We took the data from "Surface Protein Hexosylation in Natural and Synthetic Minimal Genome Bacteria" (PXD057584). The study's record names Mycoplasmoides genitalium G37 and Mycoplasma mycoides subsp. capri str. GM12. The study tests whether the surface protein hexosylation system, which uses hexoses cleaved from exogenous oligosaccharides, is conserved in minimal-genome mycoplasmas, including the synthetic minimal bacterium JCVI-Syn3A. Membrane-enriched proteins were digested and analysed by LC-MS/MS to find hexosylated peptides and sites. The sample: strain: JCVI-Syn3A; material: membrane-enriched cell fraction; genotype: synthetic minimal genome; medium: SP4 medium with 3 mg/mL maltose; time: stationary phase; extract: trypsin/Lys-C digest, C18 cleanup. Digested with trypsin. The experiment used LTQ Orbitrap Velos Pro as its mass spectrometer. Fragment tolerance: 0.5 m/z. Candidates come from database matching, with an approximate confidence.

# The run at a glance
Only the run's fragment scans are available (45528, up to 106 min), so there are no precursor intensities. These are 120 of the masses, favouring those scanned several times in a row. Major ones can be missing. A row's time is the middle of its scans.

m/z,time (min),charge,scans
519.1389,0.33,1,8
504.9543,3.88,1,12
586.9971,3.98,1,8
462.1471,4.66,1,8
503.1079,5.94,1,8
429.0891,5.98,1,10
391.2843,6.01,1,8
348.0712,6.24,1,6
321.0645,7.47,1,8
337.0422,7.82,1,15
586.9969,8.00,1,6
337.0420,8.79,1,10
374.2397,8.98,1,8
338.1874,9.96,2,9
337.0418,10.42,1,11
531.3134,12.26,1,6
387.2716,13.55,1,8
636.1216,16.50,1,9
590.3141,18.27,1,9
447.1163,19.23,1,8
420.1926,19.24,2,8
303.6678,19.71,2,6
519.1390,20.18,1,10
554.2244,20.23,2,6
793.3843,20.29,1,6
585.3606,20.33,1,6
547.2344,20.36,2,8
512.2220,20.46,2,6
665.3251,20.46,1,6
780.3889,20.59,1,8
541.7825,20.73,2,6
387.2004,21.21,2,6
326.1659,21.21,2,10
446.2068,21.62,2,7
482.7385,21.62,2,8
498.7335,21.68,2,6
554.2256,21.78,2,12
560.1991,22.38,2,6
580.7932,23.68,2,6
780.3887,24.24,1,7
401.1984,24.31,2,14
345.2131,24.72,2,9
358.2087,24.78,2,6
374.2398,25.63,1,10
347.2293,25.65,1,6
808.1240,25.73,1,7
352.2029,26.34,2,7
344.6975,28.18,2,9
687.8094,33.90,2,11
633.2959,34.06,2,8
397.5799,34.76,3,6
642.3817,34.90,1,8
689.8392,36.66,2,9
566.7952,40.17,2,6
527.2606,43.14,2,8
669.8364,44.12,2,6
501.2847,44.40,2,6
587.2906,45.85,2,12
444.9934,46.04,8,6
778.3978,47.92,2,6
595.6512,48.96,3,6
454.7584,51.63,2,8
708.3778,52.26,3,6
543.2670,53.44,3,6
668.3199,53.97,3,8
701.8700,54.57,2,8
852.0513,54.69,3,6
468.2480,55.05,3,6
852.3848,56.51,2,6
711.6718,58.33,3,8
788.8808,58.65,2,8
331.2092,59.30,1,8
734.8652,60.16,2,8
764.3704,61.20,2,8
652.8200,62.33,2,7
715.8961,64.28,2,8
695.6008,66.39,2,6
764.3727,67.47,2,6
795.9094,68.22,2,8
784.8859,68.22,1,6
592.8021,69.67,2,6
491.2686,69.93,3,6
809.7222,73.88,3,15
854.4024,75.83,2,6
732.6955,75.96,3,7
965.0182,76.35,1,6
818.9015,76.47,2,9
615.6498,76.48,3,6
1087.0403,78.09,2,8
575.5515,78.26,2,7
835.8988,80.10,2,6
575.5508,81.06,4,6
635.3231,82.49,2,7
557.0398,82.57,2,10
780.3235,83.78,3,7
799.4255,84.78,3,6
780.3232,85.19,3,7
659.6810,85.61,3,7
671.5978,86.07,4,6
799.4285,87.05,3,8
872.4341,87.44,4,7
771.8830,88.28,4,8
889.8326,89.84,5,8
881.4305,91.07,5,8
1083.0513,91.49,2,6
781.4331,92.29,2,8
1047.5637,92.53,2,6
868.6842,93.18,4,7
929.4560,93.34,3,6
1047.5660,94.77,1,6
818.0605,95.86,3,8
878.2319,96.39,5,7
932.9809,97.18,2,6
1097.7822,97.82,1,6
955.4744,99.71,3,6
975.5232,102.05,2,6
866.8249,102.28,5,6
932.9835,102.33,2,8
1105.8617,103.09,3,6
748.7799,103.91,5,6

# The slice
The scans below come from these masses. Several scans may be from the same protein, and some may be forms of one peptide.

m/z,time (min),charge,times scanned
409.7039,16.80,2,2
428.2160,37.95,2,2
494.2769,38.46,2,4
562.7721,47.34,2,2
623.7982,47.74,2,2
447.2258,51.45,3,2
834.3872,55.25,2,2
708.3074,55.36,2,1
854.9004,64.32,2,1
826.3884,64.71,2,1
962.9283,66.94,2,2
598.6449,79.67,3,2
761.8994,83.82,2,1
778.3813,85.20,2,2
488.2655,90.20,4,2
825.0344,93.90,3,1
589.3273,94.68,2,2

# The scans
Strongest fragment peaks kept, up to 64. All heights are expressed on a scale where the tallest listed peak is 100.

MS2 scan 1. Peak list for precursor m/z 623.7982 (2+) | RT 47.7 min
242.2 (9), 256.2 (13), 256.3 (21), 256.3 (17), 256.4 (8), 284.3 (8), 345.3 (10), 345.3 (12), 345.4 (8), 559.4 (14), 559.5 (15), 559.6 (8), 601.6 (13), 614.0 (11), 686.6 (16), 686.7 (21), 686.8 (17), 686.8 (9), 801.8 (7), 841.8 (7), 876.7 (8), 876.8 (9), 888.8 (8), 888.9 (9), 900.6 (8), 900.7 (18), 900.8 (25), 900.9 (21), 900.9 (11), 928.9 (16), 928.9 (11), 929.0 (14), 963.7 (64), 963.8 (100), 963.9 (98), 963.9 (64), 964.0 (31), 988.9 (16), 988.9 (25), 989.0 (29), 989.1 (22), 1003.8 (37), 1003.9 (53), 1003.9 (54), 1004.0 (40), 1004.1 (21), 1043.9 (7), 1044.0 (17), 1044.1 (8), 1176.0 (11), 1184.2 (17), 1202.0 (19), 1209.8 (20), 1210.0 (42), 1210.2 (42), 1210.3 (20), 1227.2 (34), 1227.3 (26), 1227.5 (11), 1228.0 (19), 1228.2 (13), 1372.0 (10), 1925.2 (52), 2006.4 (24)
Top hit: no reliable match

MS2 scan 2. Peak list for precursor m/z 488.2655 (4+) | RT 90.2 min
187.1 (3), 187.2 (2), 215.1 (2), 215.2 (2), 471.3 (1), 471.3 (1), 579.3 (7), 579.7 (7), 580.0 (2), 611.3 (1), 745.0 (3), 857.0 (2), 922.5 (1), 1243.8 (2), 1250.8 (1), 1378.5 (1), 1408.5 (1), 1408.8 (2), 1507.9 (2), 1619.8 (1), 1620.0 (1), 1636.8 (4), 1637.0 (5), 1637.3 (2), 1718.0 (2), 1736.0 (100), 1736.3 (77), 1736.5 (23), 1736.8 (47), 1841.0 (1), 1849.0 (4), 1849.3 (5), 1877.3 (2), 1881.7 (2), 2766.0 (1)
Top hit: TLVEQTIKDEEEKFLK
Reliability: 0.90
From: Alanine--tRNA ligase (alaS, P61704, Mycoplasma mycoides)
Ions assigned:
922.5 y7
1507.9 y12
1637.0 y13
1736.0 y14
1849.3 y15
215.1 b2
579.3 b10++
1718.0 y14-H2O
187.1 a2

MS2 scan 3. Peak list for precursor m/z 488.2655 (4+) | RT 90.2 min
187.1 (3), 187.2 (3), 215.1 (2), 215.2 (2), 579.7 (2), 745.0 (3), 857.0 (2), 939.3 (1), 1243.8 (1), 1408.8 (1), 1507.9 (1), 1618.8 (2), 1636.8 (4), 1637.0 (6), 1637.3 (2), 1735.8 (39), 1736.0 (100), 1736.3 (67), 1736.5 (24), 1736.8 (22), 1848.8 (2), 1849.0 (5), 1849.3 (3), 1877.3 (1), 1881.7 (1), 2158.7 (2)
Same precursor as scan 2 and at about the same time. Shared peaks include that scan's b2, y12, y13, y14 and y15.
Top hit: TLVEQTIKDEEEKFLK
Reliability: 0.90
From: Alanine--tRNA ligase (alaS, P61704, Mycoplasma mycoides)
Ions assigned:
1507.9 y12
1637.0 y13
1736.0 y14
1849.0 y15
215.1 b2
187.1 a2

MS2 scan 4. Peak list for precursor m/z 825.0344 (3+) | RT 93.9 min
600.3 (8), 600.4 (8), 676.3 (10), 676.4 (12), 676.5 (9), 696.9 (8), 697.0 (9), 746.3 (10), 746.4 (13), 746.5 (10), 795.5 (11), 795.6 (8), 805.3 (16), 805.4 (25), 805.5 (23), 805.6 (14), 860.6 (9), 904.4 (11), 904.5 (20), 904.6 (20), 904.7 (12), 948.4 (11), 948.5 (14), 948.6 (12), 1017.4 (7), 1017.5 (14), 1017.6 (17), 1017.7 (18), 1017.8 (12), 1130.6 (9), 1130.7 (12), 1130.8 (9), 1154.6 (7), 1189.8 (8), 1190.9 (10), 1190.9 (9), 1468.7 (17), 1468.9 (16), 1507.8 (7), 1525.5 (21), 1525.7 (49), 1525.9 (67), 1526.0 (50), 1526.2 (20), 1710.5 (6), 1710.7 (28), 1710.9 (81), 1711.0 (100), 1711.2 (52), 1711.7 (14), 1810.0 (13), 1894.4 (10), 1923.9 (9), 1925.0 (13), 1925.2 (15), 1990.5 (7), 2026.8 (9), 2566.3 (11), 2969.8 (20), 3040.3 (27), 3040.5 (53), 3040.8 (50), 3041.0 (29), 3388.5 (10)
Top hit: TNFWDVGQGPC[Carbamidomethyl]GPNTEIFYDR
Reliability: 0.90
From: Alanine--tRNA ligase (alaS, P61704, Mycoplasma mycoides)
Ions assigned:
600.3 y4
1154.6 y9
1468.7 y12
1525.9 y13
1711.0 y15
1810.0 y16
1925.2 y17
948.5 b8
1507.8 y13-H2O
746.4 b6-NH3

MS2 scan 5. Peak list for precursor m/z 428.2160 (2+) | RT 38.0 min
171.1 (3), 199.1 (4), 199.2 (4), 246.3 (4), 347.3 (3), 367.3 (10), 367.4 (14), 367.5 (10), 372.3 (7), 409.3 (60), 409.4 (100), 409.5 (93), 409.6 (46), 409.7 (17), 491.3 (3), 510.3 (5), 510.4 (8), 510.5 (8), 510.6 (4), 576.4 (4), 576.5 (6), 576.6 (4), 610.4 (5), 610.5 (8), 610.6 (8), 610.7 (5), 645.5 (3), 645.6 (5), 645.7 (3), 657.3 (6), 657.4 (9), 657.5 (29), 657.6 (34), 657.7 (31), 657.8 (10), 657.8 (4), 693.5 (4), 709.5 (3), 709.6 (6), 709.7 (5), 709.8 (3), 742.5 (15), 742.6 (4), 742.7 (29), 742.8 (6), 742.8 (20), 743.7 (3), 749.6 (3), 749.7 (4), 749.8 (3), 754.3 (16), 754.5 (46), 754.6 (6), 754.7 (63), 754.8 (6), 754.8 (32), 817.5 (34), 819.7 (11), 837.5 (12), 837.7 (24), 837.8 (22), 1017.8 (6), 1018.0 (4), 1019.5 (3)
Top hit: TPFYAEK
Reliability: 0.70
From: Alanine--tRNA ligase (alaS, P61704, Mycoplasma mycoides), if the peptide is right
Ions assigned:
347.3 y3
510.4 y4
657.6 y5
754.7 y6
709.6 b6
491.3 b4-H2O

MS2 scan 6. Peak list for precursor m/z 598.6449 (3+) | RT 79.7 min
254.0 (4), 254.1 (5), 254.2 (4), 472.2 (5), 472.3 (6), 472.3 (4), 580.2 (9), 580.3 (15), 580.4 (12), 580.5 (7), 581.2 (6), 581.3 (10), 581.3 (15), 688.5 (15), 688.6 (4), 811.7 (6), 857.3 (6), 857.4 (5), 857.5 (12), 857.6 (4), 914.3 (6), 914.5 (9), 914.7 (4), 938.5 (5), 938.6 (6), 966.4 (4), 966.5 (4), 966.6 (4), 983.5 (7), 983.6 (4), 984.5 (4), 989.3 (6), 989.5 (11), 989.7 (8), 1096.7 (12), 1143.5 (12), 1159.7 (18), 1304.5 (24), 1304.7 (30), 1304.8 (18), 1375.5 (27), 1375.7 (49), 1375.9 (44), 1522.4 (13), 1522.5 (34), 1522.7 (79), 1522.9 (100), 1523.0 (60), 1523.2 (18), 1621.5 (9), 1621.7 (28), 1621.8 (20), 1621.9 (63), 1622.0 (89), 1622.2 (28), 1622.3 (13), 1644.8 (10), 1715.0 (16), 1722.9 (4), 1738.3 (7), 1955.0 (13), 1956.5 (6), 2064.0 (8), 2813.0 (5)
Top hit: ATVFAISDGVFPGNKDR
Reliability: 0.90
From: Alanine--tRNA ligase (alaS, P61704, Mycoplasma mycoides)
Ions assigned:
989.5 y9
1304.7 y12
1375.7 y13
688.5 y13++
1522.9 y14
1622.0 y15
811.7 y15++
1722.9 y16
914.5 y8-H2O
254.1 b3-H2O

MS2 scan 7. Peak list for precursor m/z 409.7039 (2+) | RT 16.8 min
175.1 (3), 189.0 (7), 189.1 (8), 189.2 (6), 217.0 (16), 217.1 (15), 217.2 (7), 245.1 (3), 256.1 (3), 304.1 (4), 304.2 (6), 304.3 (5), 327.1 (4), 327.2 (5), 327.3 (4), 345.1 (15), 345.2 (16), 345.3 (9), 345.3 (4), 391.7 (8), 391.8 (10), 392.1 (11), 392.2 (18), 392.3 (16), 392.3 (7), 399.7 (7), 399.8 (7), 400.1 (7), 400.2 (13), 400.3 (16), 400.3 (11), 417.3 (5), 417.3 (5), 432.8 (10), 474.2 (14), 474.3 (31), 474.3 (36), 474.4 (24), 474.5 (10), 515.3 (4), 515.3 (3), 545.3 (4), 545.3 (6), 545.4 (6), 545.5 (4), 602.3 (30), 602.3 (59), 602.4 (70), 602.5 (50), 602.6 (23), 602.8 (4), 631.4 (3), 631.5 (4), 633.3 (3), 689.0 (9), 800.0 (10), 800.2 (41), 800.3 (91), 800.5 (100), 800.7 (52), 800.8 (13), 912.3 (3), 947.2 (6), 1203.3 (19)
Top hit: DTGAGLER
Reliability: 0.90
From: Alanine--tRNA ligase (alaS, P61704, Mycoplasma mycoides)
Ions assigned:
175.1 y1
304.2 y2
417.3 y3
474.3 y4
545.3 y5
602.4 y6
217.0 b2
345.2 b4
515.3 b6
400.3 y3-NH3
256.1 b3-H2O
327.2 b4-H2O
189.1 a2

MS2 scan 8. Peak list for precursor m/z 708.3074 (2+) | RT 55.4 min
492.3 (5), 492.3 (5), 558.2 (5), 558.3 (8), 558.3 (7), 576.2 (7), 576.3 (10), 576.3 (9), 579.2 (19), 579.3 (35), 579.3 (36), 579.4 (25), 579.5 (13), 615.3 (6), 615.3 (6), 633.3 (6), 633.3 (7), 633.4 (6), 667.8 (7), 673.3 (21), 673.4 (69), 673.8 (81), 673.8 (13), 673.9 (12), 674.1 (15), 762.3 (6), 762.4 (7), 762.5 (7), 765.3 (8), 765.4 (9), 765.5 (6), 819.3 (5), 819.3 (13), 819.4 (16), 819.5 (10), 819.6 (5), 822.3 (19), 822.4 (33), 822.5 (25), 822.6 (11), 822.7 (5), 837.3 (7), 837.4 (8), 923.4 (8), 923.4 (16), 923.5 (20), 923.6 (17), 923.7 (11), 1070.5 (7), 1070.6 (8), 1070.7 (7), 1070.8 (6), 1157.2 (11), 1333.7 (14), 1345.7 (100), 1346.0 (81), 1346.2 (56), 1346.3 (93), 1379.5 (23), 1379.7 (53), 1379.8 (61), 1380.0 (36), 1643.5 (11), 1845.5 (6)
Top hit: ESEFTGWSETSR
Reliability: 0.90
From: Alanine--tRNA ligase (alaS, P61704, Mycoplasma mycoides)
Ions assigned:
492.3 y4
579.3 y5
765.4 y6
822.4 y7
923.5 y8
1070.6 y9
837.4 b7
576.3 b5-H2O
633.3 b6-H2O
819.4 b7-H2O

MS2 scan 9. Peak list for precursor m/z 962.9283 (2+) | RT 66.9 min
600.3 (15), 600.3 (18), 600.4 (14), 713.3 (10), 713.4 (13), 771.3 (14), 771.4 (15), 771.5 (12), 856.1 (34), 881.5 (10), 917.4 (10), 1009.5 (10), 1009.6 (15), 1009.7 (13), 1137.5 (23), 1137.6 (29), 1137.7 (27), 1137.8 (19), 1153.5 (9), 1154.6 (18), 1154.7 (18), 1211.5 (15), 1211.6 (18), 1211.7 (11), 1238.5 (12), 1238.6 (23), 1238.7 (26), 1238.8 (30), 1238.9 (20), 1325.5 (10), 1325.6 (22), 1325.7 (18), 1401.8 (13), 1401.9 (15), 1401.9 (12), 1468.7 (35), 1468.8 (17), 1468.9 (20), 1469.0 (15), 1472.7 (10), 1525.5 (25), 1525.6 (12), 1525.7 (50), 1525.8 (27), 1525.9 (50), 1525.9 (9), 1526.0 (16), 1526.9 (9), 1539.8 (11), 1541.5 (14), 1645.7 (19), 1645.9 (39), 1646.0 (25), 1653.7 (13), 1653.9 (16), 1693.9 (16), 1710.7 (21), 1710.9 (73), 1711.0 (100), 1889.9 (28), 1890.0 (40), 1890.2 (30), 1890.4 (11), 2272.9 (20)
Compared with scan 4, the neutral mass is about 548.24 Da lighter. Recurring here: scan 4's y4, y9, y12, y13 and y15.
Top hit: DVGQGPC[Carbamidomethyl]GPNTEIFYDR
Reliability: 0.99
From: Alanine--tRNA ligase (alaS, P61704, Mycoplasma mycoides)
Ions assigned:
600.3 y4
713.4 y5
1154.6 y9
1211.6 y10
1468.7 y12
1525.9 y13
1653.9 y14
1711.0 y15
856.1 y15++
771.4 b8
1325.6 b13
1472.7 b14
1137.6 y9-NH3
1693.9 y15-NH3

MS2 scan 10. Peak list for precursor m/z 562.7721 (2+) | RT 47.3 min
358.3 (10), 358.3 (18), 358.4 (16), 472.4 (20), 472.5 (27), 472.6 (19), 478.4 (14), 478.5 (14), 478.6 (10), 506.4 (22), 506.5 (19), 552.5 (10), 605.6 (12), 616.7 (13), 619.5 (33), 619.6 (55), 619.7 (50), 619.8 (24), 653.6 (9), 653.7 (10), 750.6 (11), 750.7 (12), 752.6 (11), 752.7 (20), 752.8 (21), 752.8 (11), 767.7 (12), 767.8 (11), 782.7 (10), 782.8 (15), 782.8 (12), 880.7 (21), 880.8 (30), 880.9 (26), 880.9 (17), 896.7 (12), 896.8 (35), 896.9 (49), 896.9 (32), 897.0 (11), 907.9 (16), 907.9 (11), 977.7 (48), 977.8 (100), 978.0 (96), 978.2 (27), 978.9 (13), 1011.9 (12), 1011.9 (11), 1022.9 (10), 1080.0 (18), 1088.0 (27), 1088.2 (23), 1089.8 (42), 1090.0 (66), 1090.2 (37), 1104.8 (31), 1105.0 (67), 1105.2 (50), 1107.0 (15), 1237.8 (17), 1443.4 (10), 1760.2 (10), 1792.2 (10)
Top hit: IDNYFNPNK
Reliability: 0.90
From: Alanine--tRNA ligase (alaS, P61704, Mycoplasma mycoides)
Ions assigned:
358.3 y3
472.5 y4
619.6 y5
782.8 y6
896.9 y7
1011.9 y8
506.4 b4
653.7 b5
767.7 b6
750.7 b6-NH3
478.5 a4

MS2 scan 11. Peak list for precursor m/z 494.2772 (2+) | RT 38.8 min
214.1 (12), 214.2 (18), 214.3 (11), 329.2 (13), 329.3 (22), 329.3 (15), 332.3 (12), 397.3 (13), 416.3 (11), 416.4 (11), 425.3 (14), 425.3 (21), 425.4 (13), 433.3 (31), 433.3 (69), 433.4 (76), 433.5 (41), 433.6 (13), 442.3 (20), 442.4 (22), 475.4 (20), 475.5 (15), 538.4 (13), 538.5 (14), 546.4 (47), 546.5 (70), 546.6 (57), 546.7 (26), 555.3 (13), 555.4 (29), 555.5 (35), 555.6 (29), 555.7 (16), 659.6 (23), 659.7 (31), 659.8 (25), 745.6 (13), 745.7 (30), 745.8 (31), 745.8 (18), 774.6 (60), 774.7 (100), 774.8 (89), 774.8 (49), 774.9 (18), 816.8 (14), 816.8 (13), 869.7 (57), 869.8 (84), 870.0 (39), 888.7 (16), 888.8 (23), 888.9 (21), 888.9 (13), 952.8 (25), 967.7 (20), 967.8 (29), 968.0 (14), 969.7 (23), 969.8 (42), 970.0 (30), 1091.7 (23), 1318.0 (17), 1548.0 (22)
Top hit: VNDLITANK
Reliability: 0.90
From: Alanine--tRNA ligase (alaS, P61704, Mycoplasma mycoides)
Ions assigned:
332.3 y3
433.4 y4
546.5 y5
659.7 y6
774.7 y7
888.8 y8
214.2 b2
329.3 b3
442.4 b4
555.5 b5
416.4 y4-NH3
425.3 b4-NH3
538.5 b5-NH3

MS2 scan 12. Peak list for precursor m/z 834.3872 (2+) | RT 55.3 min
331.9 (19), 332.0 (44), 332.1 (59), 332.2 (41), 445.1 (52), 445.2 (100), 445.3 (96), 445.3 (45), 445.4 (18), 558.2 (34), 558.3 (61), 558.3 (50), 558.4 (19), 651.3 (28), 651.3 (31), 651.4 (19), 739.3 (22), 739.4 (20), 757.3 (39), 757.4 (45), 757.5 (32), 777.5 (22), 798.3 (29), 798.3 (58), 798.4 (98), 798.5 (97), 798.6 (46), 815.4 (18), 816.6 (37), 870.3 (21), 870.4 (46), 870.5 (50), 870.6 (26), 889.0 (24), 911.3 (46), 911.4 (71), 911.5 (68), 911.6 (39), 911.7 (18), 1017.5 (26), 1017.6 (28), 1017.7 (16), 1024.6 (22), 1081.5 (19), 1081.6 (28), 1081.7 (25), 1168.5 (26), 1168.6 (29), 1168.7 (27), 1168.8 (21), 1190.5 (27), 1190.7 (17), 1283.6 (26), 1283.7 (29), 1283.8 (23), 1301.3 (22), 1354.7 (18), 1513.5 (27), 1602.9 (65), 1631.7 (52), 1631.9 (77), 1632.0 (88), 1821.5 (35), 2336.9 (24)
Top hit: GGQAADSGIIFNDQM[Oxidation]K
Reliability: 0.90
From: Alanine--tRNA ligase (alaS, P61704, Mycoplasma mycoides)
Ions assigned:
651.3 y5
798.4 y6
911.4 y7
1024.6 y8
1081.6 y9
1168.6 y10
1283.7 y11
1354.7 y12
777.5 y14++
757.4 b9
870.5 b10
1017.6 b11
739.3 b9-H2O

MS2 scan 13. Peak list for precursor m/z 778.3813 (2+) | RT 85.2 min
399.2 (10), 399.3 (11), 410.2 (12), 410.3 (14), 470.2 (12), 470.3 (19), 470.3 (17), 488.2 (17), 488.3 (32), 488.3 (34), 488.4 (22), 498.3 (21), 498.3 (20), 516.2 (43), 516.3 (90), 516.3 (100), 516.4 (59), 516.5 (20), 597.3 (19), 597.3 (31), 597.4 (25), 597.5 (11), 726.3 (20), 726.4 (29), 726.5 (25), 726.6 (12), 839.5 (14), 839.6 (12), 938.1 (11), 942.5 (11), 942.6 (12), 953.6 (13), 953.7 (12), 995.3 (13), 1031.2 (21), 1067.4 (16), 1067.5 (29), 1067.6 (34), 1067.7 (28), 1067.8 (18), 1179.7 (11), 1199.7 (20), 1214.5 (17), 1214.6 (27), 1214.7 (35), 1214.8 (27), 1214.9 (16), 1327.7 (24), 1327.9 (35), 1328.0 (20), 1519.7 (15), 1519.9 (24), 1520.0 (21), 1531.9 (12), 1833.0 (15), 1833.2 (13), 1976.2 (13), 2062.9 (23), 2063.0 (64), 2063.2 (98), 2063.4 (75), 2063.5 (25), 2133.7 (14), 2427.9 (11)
Top hit: IDIFNNLEGYETK
Reliability: 0.90
From: Alanine--tRNA ligase (alaS, P61704, Mycoplasma mycoides)
Ions assigned:
597.3 y5
726.4 y6
839.5 y7
953.6 y8
1067.6 y9
1214.7 y10
1327.9 y11
1179.7 b10
942.6 b8-NH3

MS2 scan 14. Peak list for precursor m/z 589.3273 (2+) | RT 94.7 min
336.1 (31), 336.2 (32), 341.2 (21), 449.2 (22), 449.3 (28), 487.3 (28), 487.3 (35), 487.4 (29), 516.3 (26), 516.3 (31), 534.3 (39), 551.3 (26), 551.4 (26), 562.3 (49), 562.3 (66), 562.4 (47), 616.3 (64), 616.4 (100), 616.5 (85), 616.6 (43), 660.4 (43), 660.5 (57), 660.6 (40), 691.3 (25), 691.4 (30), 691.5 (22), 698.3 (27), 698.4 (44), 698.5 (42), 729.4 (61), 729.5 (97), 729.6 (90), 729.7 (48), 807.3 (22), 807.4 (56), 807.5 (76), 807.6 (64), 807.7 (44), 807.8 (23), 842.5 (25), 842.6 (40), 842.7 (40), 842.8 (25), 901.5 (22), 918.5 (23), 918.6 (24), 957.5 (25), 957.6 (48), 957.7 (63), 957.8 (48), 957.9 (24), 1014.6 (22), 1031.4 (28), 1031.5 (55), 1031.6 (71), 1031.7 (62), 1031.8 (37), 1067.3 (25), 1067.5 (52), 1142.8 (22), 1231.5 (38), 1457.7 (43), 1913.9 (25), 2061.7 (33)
Top hit: GYDLLENIIK
Reliability: 0.90
From: Alanine--tRNA ligase (alaS, P61704, Mycoplasma mycoides)
Ions assigned:
487.3 y4
616.4 y5
729.5 y6
842.6 y7
957.7 y8
336.2 b3
449.3 b4
562.3 b5
691.4 b6
918.6 b8
1031.6 b9
901.5 b8-NH3
1014.6 b9-NH3

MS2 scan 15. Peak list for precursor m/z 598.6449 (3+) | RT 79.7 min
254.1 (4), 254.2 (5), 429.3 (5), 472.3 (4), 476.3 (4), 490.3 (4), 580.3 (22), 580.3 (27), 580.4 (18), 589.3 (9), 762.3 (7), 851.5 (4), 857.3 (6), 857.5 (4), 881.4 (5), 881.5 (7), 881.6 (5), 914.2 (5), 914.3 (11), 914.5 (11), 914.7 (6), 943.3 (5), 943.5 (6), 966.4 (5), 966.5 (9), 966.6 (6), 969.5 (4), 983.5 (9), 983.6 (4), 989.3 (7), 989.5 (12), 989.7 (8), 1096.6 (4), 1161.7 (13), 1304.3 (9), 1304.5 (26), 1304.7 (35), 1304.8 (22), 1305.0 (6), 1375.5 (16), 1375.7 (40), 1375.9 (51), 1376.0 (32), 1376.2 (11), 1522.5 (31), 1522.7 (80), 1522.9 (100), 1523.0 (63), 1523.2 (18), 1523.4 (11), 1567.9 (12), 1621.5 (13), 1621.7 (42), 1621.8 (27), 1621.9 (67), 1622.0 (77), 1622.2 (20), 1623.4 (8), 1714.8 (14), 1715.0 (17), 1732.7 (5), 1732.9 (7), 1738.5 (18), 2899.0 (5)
The same precursor as scan 6 and at about the same time. Recurring here: scan 6's y9, y12, y13, y14 and y15.
Top hit: ATVFAISDGVFPGNKDR
Reliability: 0.90
From: Alanine--tRNA ligase (alaS, P61704, Mycoplasma mycoides)
Ions assigned:
589.3 y5
989.5 y9
1304.7 y12
1375.9 y13
1522.9 y14
762.3 y14++
1622.0 y15
490.3 b5
914.5 y8-H2O
254.2 b3-H2O
943.5 b10-H2O

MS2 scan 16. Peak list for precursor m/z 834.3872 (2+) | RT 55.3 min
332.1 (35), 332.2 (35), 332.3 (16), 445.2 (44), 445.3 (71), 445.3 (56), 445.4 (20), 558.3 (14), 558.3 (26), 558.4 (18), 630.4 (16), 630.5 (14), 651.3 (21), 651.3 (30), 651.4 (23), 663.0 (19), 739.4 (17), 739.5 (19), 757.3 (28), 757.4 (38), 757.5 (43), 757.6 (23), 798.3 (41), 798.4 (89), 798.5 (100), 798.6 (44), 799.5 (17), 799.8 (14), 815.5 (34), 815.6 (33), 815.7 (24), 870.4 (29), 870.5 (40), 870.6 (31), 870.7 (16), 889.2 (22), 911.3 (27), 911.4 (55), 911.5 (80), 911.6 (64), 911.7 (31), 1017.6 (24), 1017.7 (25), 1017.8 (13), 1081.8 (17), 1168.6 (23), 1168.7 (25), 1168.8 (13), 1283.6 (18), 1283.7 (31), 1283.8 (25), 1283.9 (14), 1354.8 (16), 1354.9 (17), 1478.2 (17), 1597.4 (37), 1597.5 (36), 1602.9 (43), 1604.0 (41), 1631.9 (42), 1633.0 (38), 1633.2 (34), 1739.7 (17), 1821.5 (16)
Same precursor as scan 12 and at about the same time. Shared peaks include that scan's b11, y5, y6, y7, y9, y10, y11 and y12.
Top hit: GGQAADSGIIFNDQM[Oxidation]K
Reliability: 0.90
From: Alanine--tRNA ligase (alaS, P61704, Mycoplasma mycoides)
Ions assigned:
651.3 y5
798.5 y6
911.5 y7
1081.8 y9
1168.7 y10
1283.7 y11
1354.9 y12
757.5 b9
870.5 b10
1017.7 b11
739.5 b9-H2O

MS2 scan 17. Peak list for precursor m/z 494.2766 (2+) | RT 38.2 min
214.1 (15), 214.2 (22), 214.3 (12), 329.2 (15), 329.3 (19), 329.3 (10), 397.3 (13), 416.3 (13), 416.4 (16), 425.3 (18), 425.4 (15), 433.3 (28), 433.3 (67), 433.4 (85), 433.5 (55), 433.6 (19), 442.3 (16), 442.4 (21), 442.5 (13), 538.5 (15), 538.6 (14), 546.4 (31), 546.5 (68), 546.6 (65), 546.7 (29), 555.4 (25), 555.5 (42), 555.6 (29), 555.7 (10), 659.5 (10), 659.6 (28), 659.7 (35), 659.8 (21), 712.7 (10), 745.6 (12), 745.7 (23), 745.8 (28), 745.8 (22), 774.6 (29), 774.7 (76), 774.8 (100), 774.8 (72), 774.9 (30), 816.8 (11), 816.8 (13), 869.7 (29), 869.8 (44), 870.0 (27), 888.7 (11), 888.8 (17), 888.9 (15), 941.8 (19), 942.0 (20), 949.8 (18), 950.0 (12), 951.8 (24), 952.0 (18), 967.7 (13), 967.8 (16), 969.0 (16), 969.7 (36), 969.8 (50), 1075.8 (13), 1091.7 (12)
Same precursor as scan 11. The peaks in common include that scan's b3, b4, b5, y4, y5, y6, y7 and y8.
Top hit: VNDLITANK
Reliability: 0.90
From: Alanine--tRNA ligase (alaS, P61704, Mycoplasma mycoides)
Ions assigned:
433.4 y4
546.5 y5
659.7 y6
774.8 y7
888.8 y8
214.2 b2
329.3 b3
442.4 b4
555.5 b5
416.4 y4-NH3
425.3 b4-NH3
538.5 b5-NH3

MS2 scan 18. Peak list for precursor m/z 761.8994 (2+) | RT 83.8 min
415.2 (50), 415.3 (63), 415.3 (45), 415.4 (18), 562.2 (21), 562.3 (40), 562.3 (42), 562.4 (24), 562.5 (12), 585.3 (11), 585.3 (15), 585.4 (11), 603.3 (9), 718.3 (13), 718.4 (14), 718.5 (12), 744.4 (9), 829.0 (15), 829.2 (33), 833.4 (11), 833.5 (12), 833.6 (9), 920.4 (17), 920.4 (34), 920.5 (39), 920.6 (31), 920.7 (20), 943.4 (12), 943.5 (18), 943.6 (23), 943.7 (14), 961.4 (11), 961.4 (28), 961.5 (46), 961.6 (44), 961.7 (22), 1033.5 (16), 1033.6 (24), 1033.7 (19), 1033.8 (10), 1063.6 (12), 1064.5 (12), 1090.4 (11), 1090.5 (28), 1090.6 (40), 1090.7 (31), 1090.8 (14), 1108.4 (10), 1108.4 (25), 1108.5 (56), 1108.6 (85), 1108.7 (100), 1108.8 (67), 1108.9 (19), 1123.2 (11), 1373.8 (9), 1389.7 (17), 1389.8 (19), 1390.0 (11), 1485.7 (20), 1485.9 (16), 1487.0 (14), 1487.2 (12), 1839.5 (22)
Top hit: ATVFAISDGVFPGNK
Reliability: 0.90
From: Alanine--tRNA ligase (alaS, P61704, Mycoplasma mycoides)
Ions assigned:
415.3 y4
562.3 y5
718.4 y7
833.5 y8
920.5 y9
1033.6 y10
603.3 b6
961.5 b10
1108.7 b11
585.3 b6-H2O
943.6 b10-H2O
1090.6 b11-H2O

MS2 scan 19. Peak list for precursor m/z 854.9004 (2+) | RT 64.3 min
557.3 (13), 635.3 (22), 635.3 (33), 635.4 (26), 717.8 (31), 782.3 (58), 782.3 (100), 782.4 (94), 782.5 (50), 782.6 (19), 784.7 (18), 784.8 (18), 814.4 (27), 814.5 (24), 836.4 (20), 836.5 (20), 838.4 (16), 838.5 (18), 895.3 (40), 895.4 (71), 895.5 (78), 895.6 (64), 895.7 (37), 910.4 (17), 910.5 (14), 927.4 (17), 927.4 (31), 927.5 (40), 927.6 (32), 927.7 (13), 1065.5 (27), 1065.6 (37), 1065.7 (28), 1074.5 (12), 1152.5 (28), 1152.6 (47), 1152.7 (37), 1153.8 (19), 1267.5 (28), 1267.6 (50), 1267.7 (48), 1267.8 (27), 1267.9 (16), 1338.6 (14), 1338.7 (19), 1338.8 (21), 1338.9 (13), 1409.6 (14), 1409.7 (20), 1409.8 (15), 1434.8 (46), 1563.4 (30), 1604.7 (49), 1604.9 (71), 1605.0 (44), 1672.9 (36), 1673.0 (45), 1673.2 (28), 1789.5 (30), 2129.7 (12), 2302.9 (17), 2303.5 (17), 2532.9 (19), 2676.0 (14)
Top hit: [Carbamidomethyl]-GGQAADSGIIFNDQMK
Reliability: 0.55
From: Alanine--tRNA ligase (alaS, P61704, Mycoplasma mycoides), if the peptide is right
Ions assigned:
635.3 y5
782.3 y6
895.5 y7
1065.6 y9
1152.6 y10
1267.6 y11
1338.8 y12
1409.7 y13
557.3 b6
814.4 b9
927.5 b10
1074.5 b11
910.4 b10-NH3

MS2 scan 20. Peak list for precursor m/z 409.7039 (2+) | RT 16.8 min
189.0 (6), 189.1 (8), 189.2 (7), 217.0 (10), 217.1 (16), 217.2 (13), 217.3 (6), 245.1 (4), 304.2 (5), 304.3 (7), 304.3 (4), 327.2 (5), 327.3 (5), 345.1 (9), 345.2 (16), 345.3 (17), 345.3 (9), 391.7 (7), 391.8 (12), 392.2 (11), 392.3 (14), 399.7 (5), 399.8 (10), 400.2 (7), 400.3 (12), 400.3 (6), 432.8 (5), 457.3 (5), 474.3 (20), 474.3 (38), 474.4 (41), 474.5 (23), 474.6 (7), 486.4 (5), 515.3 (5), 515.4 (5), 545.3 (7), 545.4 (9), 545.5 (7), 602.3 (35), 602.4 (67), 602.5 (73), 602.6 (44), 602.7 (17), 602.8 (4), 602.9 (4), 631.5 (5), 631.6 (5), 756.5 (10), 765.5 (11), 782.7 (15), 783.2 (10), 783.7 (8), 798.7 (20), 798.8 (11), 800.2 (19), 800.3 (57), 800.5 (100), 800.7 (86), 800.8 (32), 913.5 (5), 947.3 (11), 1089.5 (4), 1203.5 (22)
Same precursor as scan 7 and at about the same time. The peaks in common include that scan's b2, b4, b6, y2, y4, y5 and y6.
Top hit: DTGAGLER
Reliability: 0.65
From: Alanine--tRNA ligase (alaS, P61704, Mycoplasma mycoides), if the peptide is right
Ions assigned:
304.3 y2
474.4 y4
545.4 y5
602.5 y6
217.1 b2
345.3 b4
515.3 b6
400.3 y3-NH3
457.3 y4-NH3
327.3 b4-H2O
189.1 a2

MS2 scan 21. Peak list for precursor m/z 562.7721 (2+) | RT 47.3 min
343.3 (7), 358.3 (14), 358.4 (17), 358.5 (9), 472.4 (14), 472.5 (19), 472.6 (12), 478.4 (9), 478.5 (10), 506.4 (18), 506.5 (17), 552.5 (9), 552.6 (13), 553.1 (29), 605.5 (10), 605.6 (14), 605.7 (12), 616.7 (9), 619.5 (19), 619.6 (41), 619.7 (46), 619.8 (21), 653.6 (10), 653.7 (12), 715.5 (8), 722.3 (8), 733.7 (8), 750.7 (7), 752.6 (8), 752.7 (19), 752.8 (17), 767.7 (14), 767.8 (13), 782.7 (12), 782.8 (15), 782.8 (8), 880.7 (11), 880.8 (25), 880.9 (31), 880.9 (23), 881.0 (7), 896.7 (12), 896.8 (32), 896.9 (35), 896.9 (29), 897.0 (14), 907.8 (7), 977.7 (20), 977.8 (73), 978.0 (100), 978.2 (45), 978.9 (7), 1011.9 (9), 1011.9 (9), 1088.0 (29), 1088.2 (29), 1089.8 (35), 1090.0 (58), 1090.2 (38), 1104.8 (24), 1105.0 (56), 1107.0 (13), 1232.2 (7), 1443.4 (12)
The same precursor as scan 10 and at about the same time. The peaks in common include scan 10's b5, b6, y3, y4, y5, y6, y7 and y8.
Top hit: IDNYFNPNK
Reliability: 0.90
From: Alanine--tRNA ligase (alaS, P61704, Mycoplasma mycoides)
Ions assigned:
358.4 y3
472.5 y4
619.7 y5
782.8 y6
896.9 y7
1011.9 y8
343.3 b3
506.4 b4
653.7 b5
767.7 b6
750.7 b6-NH3

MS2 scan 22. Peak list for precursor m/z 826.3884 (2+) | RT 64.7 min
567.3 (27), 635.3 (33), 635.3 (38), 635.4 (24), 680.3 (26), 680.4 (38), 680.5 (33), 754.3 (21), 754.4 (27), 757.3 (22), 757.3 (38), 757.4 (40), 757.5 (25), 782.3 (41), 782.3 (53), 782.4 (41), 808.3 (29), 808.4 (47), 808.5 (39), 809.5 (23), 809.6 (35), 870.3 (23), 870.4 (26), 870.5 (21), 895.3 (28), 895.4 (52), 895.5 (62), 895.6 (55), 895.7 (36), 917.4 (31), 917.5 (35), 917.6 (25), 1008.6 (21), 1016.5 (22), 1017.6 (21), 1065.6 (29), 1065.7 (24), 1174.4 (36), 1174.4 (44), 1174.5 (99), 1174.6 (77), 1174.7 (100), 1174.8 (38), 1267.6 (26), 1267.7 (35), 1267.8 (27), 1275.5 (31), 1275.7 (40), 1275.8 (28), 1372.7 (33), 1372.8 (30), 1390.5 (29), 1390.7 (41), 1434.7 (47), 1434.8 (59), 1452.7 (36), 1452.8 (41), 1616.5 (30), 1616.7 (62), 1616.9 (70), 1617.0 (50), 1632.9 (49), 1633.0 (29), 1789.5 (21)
Compared with scan 12, the neutral mass is about 16.00 Da lighter. The peaks in common include that scan's b9 and b10. Shifted by that mass: that scan's y5 to 635.3, y6 to 782.3, y7 to 895.5, y8 to 1008.6, y9 to 1065.6.
Top hit: GGQAADSGIIFNDQMK
Reliability: 0.90
From: Alanine--tRNA ligase (alaS, P61704, Mycoplasma mycoides)
Ions assigned:
635.3 y5
782.3 y6
895.5 y7
1008.6 y8
1065.6 y9
1267.7 y11
757.4 b9
870.4 b10

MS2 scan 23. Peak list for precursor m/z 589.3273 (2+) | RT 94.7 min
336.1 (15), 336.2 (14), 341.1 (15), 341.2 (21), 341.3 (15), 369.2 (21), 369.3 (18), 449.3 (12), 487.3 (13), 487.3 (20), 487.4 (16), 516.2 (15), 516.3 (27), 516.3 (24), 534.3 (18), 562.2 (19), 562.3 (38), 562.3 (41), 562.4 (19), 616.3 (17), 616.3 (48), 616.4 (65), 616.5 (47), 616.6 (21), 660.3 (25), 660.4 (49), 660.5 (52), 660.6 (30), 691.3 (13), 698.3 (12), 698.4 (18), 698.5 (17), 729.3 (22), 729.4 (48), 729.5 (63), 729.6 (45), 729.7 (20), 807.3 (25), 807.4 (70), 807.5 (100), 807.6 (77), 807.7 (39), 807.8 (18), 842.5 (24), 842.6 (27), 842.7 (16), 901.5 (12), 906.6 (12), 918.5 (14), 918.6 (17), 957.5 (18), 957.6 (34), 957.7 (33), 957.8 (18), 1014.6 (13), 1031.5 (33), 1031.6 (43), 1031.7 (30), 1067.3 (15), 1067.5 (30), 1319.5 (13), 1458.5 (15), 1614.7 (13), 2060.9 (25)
The same precursor as scan 14 and at about the same time. The peaks in common include that scan's b6, b8, b9, y4, y5, y6, y7 and y8.
Top hit: GYDLLENIIK
Reliability: 0.90
From: Alanine--tRNA ligase (alaS, P61704, Mycoplasma mycoides)
Ions assigned:
487.3 y4
616.4 y5
729.5 y6
842.6 y7
957.6 y8
336.1 b3
449.3 b4
562.3 b5
691.3 b6
918.6 b8
1031.6 b9
901.5 b8-NH3
1014.6 b9-NH3
534.3 a5

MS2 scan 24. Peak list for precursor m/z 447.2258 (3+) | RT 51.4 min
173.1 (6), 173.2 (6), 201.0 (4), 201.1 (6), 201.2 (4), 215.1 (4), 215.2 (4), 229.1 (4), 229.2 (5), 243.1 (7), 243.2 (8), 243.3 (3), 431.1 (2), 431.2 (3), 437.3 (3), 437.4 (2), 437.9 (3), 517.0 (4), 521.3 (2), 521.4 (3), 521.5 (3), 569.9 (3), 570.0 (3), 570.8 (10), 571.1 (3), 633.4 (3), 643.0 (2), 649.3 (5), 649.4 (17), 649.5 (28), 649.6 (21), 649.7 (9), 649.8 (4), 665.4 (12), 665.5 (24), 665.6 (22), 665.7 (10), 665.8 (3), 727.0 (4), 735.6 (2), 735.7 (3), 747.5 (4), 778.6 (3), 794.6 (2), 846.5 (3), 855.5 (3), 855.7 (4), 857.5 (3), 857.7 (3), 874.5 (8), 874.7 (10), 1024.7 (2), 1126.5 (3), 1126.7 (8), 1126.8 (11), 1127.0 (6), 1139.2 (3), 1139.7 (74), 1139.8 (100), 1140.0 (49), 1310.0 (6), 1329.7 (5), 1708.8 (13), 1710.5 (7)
Top hit: no confident match

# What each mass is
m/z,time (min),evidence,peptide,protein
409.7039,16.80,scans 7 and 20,DTGAGLER,alaS
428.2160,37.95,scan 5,TPFYAEK (uncertain),"alaS, if the peptide is right"
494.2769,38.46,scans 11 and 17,VNDLITANK,alaS
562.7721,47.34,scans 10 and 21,IDNYFNPNK,alaS
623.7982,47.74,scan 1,no label,-
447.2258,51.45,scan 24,no label,-
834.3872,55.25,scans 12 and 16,GGQAADSGIIFNDQM[Oxidation]K,alaS
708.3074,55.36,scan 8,ESEFTGWSETSR,alaS
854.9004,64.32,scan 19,[Carbamidomethyl]-GGQAADSGIIFNDQMK (uncertain),"alaS, if the peptide is right"
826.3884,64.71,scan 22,GGQAADSGIIFNDQMK,alaS
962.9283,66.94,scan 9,DVGQGPC[Carbamidomethyl]GPNTEIFYDR,alaS
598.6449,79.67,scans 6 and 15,ATVFAISDGVFPGNKDR,alaS
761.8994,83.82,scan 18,ATVFAISDGVFPGNK,alaS
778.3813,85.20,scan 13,IDIFNNLEGYETK,alaS
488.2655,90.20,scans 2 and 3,TLVEQTIKDEEEKFLK,alaS
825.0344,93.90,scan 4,TNFWDVGQGPC[Carbamidomethyl]GPNTEIFYDR,alaS
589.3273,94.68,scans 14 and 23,GYDLLENIIK,alaS

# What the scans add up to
- Scans 2, 3, 4, 6, 7, 8, 9, 10, 11, 12, 13, 14, 15, 16, 17, 18, 21, 22 and 23: 12 peptides of Alanine--tRNA ligase (alaS, P61704, Mycoplasma mycoides). These scans cover residues 158-178, 229-236, 272-280, 298-314, 362-377, 382-391, 465-476, 513-528, 787-795 and 869-881 of its 896 residues. Scans 5, 19 and 20 may belong here too.